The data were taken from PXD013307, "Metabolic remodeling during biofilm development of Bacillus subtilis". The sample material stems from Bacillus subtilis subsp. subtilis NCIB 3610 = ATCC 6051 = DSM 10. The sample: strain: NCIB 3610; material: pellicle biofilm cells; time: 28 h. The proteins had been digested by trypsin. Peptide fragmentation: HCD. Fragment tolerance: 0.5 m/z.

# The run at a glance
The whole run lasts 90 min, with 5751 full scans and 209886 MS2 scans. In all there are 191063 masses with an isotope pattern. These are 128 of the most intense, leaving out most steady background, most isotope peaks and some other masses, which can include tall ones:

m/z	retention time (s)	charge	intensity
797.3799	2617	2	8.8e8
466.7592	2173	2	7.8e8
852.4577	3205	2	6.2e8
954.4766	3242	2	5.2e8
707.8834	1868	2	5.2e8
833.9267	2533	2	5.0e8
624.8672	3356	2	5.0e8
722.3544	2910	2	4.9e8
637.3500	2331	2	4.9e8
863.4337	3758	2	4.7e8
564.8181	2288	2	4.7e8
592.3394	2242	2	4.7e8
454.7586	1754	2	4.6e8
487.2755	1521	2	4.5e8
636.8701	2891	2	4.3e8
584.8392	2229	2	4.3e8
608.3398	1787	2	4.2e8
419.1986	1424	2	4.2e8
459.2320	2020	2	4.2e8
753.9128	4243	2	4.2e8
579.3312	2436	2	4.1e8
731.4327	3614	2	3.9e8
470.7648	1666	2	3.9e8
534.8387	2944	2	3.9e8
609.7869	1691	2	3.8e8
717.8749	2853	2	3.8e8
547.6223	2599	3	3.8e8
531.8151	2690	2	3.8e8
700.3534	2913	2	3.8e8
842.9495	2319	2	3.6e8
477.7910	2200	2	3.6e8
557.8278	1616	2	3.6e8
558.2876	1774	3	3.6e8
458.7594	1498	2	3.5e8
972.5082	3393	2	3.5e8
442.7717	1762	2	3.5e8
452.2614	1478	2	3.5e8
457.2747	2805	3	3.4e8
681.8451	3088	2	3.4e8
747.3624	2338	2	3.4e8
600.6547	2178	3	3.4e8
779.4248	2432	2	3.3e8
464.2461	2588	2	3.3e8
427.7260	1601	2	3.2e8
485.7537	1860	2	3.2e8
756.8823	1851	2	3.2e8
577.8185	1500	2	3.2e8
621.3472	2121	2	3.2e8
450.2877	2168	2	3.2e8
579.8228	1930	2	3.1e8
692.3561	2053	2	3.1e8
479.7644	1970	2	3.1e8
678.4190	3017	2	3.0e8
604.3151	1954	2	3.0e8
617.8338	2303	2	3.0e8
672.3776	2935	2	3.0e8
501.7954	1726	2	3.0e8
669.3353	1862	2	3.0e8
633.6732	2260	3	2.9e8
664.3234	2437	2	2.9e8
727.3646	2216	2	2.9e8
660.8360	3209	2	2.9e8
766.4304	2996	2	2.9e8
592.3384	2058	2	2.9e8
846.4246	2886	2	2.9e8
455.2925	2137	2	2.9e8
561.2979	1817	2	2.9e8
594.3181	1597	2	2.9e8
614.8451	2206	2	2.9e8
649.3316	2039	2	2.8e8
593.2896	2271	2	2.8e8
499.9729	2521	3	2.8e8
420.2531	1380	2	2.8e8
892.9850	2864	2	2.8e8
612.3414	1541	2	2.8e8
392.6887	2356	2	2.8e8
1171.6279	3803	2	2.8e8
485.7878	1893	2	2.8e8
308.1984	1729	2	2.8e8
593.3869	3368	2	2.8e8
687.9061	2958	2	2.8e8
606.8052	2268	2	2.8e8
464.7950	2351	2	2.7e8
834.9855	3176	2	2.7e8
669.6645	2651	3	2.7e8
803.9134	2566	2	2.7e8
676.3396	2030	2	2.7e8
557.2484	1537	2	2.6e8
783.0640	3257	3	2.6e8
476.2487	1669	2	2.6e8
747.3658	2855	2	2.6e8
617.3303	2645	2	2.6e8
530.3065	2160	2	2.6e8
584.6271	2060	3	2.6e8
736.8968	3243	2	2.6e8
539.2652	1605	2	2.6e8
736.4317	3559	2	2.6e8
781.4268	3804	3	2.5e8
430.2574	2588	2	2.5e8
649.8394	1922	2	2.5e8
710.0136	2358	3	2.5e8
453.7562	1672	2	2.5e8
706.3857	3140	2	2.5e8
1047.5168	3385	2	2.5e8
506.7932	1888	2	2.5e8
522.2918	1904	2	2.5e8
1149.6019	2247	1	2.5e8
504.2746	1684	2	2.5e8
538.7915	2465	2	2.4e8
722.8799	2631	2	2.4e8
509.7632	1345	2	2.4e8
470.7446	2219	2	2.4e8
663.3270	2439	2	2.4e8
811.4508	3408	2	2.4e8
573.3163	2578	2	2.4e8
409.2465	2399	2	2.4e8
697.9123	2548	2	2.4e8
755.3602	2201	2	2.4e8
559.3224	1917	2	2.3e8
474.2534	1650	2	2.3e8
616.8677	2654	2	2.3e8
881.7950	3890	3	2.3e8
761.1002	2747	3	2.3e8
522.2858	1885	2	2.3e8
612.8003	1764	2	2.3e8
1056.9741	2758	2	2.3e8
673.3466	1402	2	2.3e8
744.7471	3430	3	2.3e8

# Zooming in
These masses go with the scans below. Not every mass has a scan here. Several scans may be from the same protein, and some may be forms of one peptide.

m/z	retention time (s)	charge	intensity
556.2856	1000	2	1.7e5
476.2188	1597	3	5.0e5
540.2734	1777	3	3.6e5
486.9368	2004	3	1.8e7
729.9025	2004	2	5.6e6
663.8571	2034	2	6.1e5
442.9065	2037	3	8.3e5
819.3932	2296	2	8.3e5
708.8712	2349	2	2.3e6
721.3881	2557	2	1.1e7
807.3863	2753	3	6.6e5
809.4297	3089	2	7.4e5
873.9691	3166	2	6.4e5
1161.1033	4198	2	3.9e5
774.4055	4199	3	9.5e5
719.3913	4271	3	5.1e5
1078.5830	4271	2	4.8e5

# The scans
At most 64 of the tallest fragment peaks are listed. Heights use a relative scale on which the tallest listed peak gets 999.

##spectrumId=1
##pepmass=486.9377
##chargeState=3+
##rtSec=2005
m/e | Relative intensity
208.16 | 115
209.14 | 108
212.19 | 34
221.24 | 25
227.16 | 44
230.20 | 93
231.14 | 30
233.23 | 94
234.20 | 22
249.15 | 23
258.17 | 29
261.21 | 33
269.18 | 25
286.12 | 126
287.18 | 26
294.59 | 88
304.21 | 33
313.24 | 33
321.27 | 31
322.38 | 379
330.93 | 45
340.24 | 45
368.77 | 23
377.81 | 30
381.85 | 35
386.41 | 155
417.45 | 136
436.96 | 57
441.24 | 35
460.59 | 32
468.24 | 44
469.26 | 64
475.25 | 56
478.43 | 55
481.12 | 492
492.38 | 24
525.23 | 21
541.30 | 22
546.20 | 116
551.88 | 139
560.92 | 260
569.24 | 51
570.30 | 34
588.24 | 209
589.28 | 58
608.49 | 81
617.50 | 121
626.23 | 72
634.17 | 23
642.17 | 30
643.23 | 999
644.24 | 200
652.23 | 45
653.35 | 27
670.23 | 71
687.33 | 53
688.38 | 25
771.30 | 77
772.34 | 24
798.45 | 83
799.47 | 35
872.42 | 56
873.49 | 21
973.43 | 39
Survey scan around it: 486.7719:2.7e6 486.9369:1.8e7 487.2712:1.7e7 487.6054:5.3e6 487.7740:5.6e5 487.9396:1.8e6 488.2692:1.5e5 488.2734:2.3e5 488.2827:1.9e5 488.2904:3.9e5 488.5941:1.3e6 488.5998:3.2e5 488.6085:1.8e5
Possible sequences:
1. QPLFTTKPELER [99%]
Fragment matches: b2-H2O (208.16) | y2-H2O (286.12) | y2 (304.21) | y5^2 (322.38) | y6^2 (386.41) | y3 (417.45) | parent-H2O^3 (481.12) | y4 (546.20) | y9-H2O^2 (551.88) | y9^2 (560.92) | y10-H2O^2 (608.49) | y10^2 (617.50) | y5 (643.23) | y5 13C (644.24) | y6 (771.30) | y6 13C (772.34) | b7-H2O (798.45) | b7-H2O 13C (799.47) | y7 (872.42) | y7 13C (873.49) | y8 (973.43)

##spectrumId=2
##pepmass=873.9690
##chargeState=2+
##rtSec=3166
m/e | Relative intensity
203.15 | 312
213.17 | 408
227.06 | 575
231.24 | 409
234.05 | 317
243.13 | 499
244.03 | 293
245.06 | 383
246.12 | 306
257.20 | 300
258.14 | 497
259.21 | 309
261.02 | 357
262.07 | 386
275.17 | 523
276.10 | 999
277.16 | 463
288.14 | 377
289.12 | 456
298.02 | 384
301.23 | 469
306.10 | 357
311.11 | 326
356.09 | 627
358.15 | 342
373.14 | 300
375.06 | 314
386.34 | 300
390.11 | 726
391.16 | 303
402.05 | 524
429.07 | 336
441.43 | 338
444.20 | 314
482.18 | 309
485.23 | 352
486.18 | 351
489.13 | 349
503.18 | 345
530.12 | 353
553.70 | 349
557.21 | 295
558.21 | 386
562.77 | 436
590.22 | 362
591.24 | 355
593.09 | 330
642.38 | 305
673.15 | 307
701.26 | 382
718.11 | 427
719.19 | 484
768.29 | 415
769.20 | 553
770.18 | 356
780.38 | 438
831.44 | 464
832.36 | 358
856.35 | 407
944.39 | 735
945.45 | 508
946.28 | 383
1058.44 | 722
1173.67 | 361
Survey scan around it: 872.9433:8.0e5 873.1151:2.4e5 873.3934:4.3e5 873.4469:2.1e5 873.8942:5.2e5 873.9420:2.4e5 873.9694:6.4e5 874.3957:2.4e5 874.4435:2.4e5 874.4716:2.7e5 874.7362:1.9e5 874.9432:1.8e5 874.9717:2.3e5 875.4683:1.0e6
Possible sequences:
1. GIFQEDILIQTVDQK [99%]
Fragment matches: y2-H2O (257.20) | y2 (275.17) | y3-NH3 (373.14) | y3 (390.11) | y4 (489.13) | b5-H2O (557.21) | y5 (590.22) | y6 (718.11) | y7 (831.44) | y8 (944.39) | y8 13C (945.45)

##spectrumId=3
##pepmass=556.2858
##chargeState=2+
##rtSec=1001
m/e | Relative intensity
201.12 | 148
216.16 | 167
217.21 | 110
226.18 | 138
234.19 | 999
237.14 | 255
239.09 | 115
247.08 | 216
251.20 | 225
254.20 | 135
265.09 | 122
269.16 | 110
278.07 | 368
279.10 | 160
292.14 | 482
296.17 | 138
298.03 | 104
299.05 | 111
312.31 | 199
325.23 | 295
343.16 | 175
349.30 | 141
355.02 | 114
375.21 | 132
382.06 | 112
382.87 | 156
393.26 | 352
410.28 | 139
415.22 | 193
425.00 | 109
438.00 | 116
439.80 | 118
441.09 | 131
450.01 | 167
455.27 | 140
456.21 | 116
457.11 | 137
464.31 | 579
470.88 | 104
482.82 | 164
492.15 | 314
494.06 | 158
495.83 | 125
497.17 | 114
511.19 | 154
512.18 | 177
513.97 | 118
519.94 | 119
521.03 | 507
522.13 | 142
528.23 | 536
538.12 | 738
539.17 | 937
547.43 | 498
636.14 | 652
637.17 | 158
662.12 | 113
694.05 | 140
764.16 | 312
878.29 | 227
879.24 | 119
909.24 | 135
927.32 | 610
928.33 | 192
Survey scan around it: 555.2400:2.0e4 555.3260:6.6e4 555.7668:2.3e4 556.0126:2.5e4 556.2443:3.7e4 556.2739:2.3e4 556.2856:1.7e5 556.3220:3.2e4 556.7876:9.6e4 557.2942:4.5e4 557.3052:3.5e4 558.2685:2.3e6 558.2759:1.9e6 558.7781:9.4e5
Possible sequences:
1. AIYKGETDSK [99%]
Fragment matches: y2 (234.19) | y4 (450.01) | y8^2 (464.31) | y9^2 (521.03) | parent-H2O^2 (547.43) | y6 (636.14) | y6 13C (637.17) | b6 (662.12) | y7 (764.16) | b8 (878.29) | b8 13C (879.24) | y8 (927.32) | y8 13C (928.33)

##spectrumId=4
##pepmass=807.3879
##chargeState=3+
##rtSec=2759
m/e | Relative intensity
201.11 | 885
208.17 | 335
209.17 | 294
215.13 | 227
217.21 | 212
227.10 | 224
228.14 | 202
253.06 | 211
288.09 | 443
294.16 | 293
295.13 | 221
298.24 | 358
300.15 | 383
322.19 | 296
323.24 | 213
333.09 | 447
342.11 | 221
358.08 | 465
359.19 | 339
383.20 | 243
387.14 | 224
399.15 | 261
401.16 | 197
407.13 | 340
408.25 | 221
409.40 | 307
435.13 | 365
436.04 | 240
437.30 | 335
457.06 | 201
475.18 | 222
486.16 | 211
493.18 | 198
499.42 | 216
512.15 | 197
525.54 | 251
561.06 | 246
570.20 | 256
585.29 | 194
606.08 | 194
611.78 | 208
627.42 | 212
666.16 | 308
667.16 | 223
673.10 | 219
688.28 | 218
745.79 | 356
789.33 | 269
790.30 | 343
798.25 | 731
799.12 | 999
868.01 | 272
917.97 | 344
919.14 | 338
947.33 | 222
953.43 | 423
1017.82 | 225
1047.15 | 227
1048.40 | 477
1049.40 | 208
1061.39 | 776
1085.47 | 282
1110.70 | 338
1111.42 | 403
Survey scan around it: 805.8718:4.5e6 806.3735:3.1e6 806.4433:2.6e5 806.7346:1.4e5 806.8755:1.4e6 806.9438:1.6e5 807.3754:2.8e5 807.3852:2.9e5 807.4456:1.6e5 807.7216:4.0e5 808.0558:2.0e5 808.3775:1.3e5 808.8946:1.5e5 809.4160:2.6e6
Possible sequences:
1. TVVSEAVTNAIIHGYEENC(cam)EGK [90%]
Fragment matches: b2 (201.11) | b3 (300.15) | y3 (333.09) | b4 (387.14) | y4-H2O (475.18) | y4 (493.18) | y15^2 (868.01) | y17^2 (953.43) | y18^2 (1017.82) | y19^2 (1061.39) | y9 or b11 (1085.47) | y20^2 (1110.70)

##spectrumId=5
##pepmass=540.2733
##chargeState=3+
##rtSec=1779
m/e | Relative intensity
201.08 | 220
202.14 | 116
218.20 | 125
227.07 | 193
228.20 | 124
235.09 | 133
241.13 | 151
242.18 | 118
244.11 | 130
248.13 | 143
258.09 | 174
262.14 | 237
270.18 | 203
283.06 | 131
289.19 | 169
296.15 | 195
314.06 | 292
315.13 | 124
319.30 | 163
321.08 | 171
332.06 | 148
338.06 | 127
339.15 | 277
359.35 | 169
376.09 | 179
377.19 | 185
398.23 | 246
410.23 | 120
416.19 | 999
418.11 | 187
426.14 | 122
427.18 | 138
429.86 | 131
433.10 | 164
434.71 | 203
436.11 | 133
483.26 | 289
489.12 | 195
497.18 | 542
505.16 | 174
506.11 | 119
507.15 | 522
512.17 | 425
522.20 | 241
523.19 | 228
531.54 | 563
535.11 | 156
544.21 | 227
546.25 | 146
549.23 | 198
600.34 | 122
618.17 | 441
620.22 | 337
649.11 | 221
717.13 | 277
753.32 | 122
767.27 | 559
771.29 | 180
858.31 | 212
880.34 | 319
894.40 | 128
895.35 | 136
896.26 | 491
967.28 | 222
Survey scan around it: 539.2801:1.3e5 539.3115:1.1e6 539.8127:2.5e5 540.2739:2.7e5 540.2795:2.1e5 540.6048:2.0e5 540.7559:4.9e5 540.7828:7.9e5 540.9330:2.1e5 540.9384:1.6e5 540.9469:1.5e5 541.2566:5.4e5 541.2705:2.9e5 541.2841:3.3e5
Possible sequences: no reliable match

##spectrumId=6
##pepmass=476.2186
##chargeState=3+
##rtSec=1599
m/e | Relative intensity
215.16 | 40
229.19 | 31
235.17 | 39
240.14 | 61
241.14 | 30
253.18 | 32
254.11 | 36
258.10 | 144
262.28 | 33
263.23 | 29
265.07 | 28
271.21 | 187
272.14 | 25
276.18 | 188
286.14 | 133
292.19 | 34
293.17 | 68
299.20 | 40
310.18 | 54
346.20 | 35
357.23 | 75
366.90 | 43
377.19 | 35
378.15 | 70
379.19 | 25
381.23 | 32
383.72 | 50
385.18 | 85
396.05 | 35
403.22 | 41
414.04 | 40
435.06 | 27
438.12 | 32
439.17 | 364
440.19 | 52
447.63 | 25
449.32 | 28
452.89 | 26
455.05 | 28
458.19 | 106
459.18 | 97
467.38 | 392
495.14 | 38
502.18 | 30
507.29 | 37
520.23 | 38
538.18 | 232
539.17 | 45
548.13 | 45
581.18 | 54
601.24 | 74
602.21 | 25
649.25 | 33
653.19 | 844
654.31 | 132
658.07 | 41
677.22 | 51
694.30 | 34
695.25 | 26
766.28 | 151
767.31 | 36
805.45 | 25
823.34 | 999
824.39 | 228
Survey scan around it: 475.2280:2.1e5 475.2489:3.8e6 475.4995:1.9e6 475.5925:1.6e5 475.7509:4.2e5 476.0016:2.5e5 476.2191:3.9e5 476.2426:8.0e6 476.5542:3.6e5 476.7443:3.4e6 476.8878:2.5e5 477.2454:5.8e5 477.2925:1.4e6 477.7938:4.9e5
Possible sequences:
1. DGHQIGSMGYAYK [90%]
Fragment matches: b5^2 (276.18) | y3 (381.23) | y8^2 (439.17) | y5 (601.24) | y5 13C (602.21)

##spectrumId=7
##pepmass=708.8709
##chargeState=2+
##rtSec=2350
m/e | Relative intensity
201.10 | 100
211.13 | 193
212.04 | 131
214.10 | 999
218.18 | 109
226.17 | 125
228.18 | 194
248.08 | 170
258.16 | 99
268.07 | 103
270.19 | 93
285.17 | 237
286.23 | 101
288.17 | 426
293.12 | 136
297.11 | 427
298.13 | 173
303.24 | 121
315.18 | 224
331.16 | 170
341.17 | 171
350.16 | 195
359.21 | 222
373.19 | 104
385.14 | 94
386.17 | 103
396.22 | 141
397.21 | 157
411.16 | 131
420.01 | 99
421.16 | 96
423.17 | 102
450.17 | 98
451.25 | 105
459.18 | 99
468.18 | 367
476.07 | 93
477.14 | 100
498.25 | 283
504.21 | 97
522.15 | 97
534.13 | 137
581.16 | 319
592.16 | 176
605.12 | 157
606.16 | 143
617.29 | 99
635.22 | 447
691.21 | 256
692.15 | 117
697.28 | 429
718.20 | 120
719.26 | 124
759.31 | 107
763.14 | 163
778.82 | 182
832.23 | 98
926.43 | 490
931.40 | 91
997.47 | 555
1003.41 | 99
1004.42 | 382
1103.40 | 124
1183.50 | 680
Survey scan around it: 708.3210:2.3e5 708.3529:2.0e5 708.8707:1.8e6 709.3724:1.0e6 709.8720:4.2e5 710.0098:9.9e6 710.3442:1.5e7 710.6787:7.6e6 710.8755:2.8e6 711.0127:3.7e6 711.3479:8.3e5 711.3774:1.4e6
Possible sequences:
1. NVTVGDLIANSDAK [99%]
Fragment matches: y2-NH3 (201.10) | b2 (214.10) | y2 (218.18) | b3-H2O (297.11) | b3 (315.18) | a4 (386.17) | b4-H2O (396.22) | b4-NH3 (397.21) | y4 (420.01) | y5 (534.13) | y6 (605.12) | y7 (718.20) | b10 (997.47) | y10 (1003.41)

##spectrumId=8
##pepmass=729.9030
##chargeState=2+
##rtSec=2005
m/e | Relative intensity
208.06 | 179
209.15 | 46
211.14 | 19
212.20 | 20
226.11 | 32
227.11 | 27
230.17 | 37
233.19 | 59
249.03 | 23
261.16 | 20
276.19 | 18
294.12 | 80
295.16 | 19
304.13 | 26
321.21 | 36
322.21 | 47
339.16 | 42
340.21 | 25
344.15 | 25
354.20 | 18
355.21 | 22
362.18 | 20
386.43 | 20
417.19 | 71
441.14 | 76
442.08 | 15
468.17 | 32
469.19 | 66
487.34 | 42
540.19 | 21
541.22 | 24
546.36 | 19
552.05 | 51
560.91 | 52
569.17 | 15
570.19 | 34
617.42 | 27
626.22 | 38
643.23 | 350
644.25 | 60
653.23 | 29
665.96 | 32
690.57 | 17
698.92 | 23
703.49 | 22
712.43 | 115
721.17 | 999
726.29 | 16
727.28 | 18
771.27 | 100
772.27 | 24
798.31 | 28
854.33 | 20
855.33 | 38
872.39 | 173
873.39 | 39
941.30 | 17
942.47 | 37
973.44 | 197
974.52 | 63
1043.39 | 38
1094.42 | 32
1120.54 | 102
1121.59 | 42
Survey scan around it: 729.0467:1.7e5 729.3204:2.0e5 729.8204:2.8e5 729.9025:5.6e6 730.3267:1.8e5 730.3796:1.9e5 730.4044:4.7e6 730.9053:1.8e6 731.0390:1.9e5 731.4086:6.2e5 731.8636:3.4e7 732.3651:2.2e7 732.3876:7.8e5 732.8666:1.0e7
Same neutral mass as scan 1, in a different charge state and at about the same time. The peaks in common include that scan's y2, y3, y5, y6, y7, y8, y9^2 and y10^2.
Possible sequences:
1. QPLFTTKPELER [99%]
Fragment matches: b2-H2O (208.06) | b2 (226.11) | y2 (304.13) | b3-H2O (321.21) | b3-NH3 (322.21) | b3 (339.16) | y3 (417.19) | b4-H2O (468.17) | b4-NH3 (469.19) | y8^2 (487.34) | y9^2 (560.91) | b5-NH3 (570.19) | y10^2 (617.42) | y5-NH3 (626.22) | y5 (643.23) | y5 13C (644.25) | y11^2 (665.96) | parent-H2O^2 (721.17) | y6 (771.27) | y6 13C (772.27) | b7-H2O (798.31) | y7-H2O (854.33) | y7-NH3 (855.33) | y7 (872.39) | y7 13C (873.39) | y8 (973.44) | y8 13C (974.52) | y9 (1120.54) | y9 13C (1121.59)

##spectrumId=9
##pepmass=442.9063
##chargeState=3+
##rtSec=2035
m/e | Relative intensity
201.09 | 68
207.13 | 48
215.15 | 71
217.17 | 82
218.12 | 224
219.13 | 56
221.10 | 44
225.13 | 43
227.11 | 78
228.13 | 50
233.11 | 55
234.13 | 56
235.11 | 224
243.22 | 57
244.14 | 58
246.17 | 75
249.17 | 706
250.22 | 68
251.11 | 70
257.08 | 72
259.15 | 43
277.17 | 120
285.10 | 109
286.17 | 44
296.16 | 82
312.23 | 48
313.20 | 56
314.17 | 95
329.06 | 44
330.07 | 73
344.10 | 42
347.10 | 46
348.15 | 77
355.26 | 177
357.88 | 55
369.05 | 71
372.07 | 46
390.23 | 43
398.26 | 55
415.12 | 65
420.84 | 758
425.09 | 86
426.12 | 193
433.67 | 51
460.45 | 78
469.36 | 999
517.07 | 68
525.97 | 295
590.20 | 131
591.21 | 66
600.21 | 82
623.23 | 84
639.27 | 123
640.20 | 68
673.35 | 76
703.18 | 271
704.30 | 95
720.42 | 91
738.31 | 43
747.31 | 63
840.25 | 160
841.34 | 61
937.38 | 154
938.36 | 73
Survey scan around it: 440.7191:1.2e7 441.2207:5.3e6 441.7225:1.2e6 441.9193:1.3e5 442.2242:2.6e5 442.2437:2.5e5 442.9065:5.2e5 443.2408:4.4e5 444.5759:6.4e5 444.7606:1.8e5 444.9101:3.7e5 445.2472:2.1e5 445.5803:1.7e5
Possible sequences:
1. YILPHLNEEAK [99%]
Fragment matches: y2-NH3 (201.09) | y2 (218.12) | a2 (249.17) | b2-H2O (259.15) | b2 (277.17) | y3-H2O (329.06) | y3 (347.10) | b3 (390.23) | y7^2 (420.84) | b7^2 (426.12) | y8^2 (469.36) | y9^2 (525.97) | y5 (590.20) | y5 13C (591.21) | y6 (703.18) | y6 13C (704.30) | y7 (840.25) | y7 13C (841.34) | y8 (937.38) | y8 13C (938.36)

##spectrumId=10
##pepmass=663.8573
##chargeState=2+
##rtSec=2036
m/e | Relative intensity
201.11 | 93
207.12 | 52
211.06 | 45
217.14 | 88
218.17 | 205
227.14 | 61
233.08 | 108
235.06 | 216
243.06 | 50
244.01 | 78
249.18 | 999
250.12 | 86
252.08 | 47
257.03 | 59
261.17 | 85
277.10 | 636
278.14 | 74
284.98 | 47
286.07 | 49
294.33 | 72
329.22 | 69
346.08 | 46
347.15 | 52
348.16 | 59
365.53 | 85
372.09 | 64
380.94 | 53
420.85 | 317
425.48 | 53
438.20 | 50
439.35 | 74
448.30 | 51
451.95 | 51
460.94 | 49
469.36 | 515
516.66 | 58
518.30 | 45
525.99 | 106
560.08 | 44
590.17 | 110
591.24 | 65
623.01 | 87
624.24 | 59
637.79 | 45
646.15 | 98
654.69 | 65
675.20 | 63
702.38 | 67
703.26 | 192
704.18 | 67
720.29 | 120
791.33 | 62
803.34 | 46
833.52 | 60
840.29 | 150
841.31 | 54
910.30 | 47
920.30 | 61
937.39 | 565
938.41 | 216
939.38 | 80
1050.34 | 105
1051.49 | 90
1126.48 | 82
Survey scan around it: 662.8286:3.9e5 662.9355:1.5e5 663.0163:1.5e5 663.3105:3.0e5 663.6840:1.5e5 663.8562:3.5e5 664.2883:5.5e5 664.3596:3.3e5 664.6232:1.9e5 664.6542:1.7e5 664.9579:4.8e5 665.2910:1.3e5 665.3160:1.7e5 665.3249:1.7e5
Same neutral mass as scan 9, at another charge and at about the same time. The peaks in common include scan 9's y3, y5, y6, y7, y7^2, y8, y8^2 and y9^2.
Possible sequences:
1. YILPHLNEEAK [99%]
Fragment matches: y2-NH3 (201.11) | y2 (218.17) | a2 (249.18) | b2 (277.10) | y3 (347.15) | b3-H2O (372.09) | y7^2 (420.85) | y8^2 (469.36) | y9^2 (525.99) | y5 (590.17) | b5 (624.24) | y6 (703.26) | y6 13C (704.18) | b7-H2O (833.52) | y7 (840.29) | y7 13C (841.31) | y8-NH3 (920.30) | y8 (937.39) | y8 13C (938.41) | y9 (1050.34)

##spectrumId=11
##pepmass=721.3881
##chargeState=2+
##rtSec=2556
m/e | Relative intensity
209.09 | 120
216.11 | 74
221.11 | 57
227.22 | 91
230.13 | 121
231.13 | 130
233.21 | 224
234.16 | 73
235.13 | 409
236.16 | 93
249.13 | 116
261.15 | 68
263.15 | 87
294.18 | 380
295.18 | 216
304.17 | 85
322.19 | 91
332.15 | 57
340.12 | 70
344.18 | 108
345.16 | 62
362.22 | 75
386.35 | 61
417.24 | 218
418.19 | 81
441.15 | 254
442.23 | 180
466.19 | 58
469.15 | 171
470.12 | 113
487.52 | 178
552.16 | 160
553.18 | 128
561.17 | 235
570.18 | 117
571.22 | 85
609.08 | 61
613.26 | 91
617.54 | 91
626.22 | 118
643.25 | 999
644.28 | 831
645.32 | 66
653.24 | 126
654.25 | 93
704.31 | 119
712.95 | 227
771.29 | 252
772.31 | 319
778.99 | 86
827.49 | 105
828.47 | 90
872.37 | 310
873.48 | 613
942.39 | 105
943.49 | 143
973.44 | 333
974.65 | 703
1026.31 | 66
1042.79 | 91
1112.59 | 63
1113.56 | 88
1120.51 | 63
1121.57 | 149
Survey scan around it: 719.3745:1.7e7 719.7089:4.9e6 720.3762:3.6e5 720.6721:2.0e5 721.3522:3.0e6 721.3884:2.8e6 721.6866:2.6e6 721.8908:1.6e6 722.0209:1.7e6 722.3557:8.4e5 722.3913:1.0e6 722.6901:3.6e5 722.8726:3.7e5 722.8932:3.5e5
Against scan 1, the neutral mass is about 17.03 Da lighter. Recurring here: that scan's y3, y5, y6, y6^2, y7, y8 and y10^2.
Possible sequences:
1. (pyro)-QPLFTTKPELER [99%]
Fragment matches: b2 (209.09) | a3 (294.18) | y2 or b3-H2O (304.17) | b3 (322.19) | y6^2 (386.35) | y3 (417.24) | y3 13C (418.19) | a4 (441.15) | b4 (469.15) | b5-H2O (552.16) | b5 (570.18) | y10^2 (617.54) | y5-NH3 (626.22) | y5 (643.25) | b6-H2O (653.24) | y6 (771.29) | y7 (872.37) | y8 (973.44) | b10-NH3 (1121.57)

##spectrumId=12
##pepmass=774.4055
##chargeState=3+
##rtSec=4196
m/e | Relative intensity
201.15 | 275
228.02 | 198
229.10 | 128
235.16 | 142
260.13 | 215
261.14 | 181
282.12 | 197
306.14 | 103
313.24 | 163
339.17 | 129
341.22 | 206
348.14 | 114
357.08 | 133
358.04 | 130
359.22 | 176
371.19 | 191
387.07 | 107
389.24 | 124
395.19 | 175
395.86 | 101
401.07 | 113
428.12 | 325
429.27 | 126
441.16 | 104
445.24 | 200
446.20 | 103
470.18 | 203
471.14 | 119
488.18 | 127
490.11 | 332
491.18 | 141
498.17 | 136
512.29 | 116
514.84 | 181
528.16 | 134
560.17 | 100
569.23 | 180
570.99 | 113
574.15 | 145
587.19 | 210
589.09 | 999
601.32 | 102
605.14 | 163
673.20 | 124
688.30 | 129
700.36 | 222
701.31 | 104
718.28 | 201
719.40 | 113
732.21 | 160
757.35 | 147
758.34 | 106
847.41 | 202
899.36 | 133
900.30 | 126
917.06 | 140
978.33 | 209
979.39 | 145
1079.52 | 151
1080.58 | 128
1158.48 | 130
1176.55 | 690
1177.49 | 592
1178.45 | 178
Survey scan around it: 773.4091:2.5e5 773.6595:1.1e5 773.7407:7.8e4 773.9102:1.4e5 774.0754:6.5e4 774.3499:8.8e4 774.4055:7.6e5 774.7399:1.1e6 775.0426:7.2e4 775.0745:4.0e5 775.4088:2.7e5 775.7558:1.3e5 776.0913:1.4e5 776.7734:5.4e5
Possible sequences:
1. VTVASFIAQLDPTMDELTEIK [99%]
Fragment matches: b2 (201.15) | y2 (260.13) | b3-H2O (282.12) | b4 (371.19) | y3 (389.24) | y4 (490.11) | y4 13C (491.18) | b6-H2O (587.19) | y10^2 (589.09) | b6 (605.14) | b7-H2O (700.36) | b7-H2O 13C (701.31) | b7 (718.28) | b7 13C (719.40) | y6 (732.21) | y7 (847.41) | b9-H2O (899.36) | y8 (978.33) | y8 13C (979.39) | y9 (1079.52) | y9 13C (1080.58) | y10 (1176.55) | y10 13C (1177.49)

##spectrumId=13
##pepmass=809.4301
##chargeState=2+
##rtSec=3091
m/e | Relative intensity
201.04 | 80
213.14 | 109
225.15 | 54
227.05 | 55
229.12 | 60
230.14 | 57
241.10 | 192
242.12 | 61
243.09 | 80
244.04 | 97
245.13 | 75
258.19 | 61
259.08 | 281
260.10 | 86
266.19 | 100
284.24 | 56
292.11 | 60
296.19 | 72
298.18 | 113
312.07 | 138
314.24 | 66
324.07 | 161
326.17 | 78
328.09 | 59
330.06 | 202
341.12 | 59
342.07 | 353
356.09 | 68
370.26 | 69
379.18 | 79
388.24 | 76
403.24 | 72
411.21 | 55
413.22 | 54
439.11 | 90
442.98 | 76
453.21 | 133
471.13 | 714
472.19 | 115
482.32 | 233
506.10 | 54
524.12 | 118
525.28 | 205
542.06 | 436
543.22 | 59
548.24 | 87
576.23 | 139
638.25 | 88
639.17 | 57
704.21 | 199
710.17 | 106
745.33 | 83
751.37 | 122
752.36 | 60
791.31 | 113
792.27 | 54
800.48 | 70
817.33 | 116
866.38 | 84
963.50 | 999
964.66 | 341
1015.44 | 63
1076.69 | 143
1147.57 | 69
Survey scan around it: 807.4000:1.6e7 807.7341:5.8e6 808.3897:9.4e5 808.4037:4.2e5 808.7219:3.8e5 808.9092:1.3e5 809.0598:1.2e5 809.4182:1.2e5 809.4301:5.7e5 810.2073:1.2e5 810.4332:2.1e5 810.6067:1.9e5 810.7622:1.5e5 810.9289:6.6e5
Possible sequences:
1. (pyro)-QTEEALPDIIHQLK [99%]
Fragment matches: b2 (213.14) | y2-NH3 (243.09) | a3 (314.24) | b3-H2O (324.07) | b3 (342.07) | y3-H2O (370.26) | y3 (388.24) | b4-H2O (453.21) | b4 (471.13) | b4 13C (472.19) | y8^2 (482.32) | b5-H2O (524.12) | y4 (525.28) | b5 (542.06) | b5 13C (543.22) | b6-NH3 (638.25) | y6 (751.37) | parent-H2O^2 (800.48) | y7 (866.38) | y8 (963.50) | y8 13C (964.66) | y9 (1076.69) | y10 (1147.57)

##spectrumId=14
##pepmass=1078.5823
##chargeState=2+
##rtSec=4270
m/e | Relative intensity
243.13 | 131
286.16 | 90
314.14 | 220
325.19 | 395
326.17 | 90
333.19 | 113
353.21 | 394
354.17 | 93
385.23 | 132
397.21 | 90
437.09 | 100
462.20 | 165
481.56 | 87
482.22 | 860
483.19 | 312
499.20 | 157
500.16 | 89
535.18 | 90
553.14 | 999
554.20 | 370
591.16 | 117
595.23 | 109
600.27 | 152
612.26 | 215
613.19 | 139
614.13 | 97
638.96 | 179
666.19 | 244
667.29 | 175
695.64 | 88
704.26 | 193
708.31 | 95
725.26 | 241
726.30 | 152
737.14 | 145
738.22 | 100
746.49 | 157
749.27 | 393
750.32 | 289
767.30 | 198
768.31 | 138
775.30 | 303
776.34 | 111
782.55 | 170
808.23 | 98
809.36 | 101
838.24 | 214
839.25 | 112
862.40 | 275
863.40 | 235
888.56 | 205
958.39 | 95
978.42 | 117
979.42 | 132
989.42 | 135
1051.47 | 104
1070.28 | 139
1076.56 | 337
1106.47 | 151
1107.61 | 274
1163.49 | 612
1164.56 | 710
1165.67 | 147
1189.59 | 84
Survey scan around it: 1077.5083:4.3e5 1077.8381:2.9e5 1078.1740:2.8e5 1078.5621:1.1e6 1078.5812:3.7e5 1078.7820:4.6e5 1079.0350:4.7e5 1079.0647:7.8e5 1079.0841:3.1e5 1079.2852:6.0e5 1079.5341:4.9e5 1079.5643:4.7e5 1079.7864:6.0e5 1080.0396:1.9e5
Possible sequences:
1. IPTWNIIPNPLFFEAVER [90%]
Fragment matches: y2-H2O (286.16) | y3-H2O (385.23) | b5-NH3 (595.23) | b5 (612.26) | b6-NH3 (708.31) | b6 (725.26) | b7 (838.24) | b7 13C (839.25) | y9 (1107.61)

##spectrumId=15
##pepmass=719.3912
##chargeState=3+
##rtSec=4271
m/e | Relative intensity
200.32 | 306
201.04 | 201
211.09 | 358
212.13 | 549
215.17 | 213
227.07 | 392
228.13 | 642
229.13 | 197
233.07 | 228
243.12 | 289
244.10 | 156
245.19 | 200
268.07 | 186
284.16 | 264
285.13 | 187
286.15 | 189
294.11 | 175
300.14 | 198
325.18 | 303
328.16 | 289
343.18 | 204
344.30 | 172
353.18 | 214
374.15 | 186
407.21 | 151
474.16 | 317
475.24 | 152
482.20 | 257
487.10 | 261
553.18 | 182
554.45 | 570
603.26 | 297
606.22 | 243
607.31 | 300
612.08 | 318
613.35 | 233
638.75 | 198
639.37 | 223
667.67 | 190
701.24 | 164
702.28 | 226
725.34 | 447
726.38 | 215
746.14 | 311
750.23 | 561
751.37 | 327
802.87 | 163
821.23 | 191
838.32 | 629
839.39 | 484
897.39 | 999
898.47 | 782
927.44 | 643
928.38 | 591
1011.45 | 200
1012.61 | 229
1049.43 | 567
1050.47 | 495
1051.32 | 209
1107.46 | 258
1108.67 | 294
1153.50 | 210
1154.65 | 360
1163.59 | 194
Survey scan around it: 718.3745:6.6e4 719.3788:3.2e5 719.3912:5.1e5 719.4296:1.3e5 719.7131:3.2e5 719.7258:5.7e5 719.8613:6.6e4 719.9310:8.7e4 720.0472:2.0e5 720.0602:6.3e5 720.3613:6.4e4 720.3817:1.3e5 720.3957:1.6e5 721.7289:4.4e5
Same neutral mass as scan 14, at another charge and at about the same time. Recurring here: scan 14's b5, b6, b7 and y9.
Possible sequences:
1. IPTWNIIPNPLFFEAVER [99%]
Fragment matches: b2 (211.09) | a3 (284.16) | b3-H2O (294.11) | y4 (474.16) | y9^2 (554.45) | y5 (603.26) | b5 (612.08) | b6 (725.34) | b6 13C (726.38) | y6 (750.23) | y6 13C (751.37) | b7 (838.32) | y7 (897.39) | b16^2 (927.44) | b9 (1049.43) | y9 (1107.46)

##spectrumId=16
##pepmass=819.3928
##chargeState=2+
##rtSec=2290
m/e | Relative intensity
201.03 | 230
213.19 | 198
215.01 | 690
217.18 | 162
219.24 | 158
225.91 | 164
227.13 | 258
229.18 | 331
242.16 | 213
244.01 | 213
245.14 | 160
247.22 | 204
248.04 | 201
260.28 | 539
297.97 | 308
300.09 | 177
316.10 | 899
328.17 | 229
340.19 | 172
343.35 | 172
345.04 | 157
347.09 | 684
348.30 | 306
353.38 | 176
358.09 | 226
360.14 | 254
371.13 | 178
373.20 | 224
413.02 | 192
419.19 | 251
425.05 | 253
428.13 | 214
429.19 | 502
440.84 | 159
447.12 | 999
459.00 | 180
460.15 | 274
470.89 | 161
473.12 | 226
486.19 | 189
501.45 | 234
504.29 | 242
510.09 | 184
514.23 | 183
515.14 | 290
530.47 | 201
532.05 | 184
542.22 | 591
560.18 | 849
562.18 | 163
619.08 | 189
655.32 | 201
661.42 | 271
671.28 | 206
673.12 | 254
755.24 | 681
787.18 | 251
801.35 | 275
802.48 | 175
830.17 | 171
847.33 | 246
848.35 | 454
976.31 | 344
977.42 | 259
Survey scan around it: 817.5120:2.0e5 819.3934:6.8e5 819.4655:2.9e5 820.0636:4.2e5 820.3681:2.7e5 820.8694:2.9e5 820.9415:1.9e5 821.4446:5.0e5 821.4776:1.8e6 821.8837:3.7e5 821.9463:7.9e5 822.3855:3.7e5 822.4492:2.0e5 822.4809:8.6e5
Possible sequences:
1. DVLDAM(ox)EADSNISLK with an M+1 precursor [90%]
Fragment matches: b2 (215.01) | y2-H2O (242.16) | y2 (260.28) | a3 (300.09) | b3 (328.17) | y3 (347.09) | b4-H2O (425.05) | y4 (460.15) | a5 (486.19) | b5 (514.23) | y10^2 (562.18) | y12^2 (655.32) | y6 (661.42) | y8 (847.33) | y9 or b9 (976.31)

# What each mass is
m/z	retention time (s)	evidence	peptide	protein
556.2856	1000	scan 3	AIYKGETDSK	pdaB
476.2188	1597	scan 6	DGHQIGSMGYAYK	pdaB
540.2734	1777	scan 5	unlabelled	-
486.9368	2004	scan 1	QPLFTTKPELER	spoIIAB
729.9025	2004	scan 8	QPLFTTKPELER	spoIIAB
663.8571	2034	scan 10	YILPHLNEEAK	yfjD
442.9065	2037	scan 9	YILPHLNEEAK	yfjD
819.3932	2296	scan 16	DVLDAM(ox)EADSNISLK with an M+1 precursor	glpK
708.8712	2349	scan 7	NVTVGDLIANSDAK	pdaB
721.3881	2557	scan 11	(pyro)-QPLFTTKPELER	spoIIAB
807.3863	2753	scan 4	TVVSEAVTNAIIHGYEENC(cam)EGK	spoIIAB
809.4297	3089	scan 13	(pyro)-QTEEALPDIIHQLK	pdaB
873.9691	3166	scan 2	GIFQEDILIQTVDQK	yfjD
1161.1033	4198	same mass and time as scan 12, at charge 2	VTVASFIAQLDPTMDELTEIK	spoIIAB
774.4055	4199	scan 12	VTVASFIAQLDPTMDELTEIK	spoIIAB
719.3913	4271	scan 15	IPTWNIIPNPLFFEAVER	yfjD
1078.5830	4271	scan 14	IPTWNIIPNPLFFEAVER	yfjD

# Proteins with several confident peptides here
- Scans 1, 4, 8, 11 and 12: 3 peptides of Anti-sigma F factor (spoIIAB, P10728). These scans cover residues 21-63 and 94-105 of its 146 residues.
- Scans 2, 9, 10, 14 and 15: 3 peptides of Uncharacterized lipoprotein YfjD (yfjD, O31555). These scans cover residues 114-128 and 132-160 of its 185 residues.
- Scans 3, 6, 7 and 13: 4 peptides of Probable polysaccharide deacetylase PdaB (pdaB, P50865). These scans cover residues 48-57, 109-121, 217-230 and 236-249 of its 254 residues.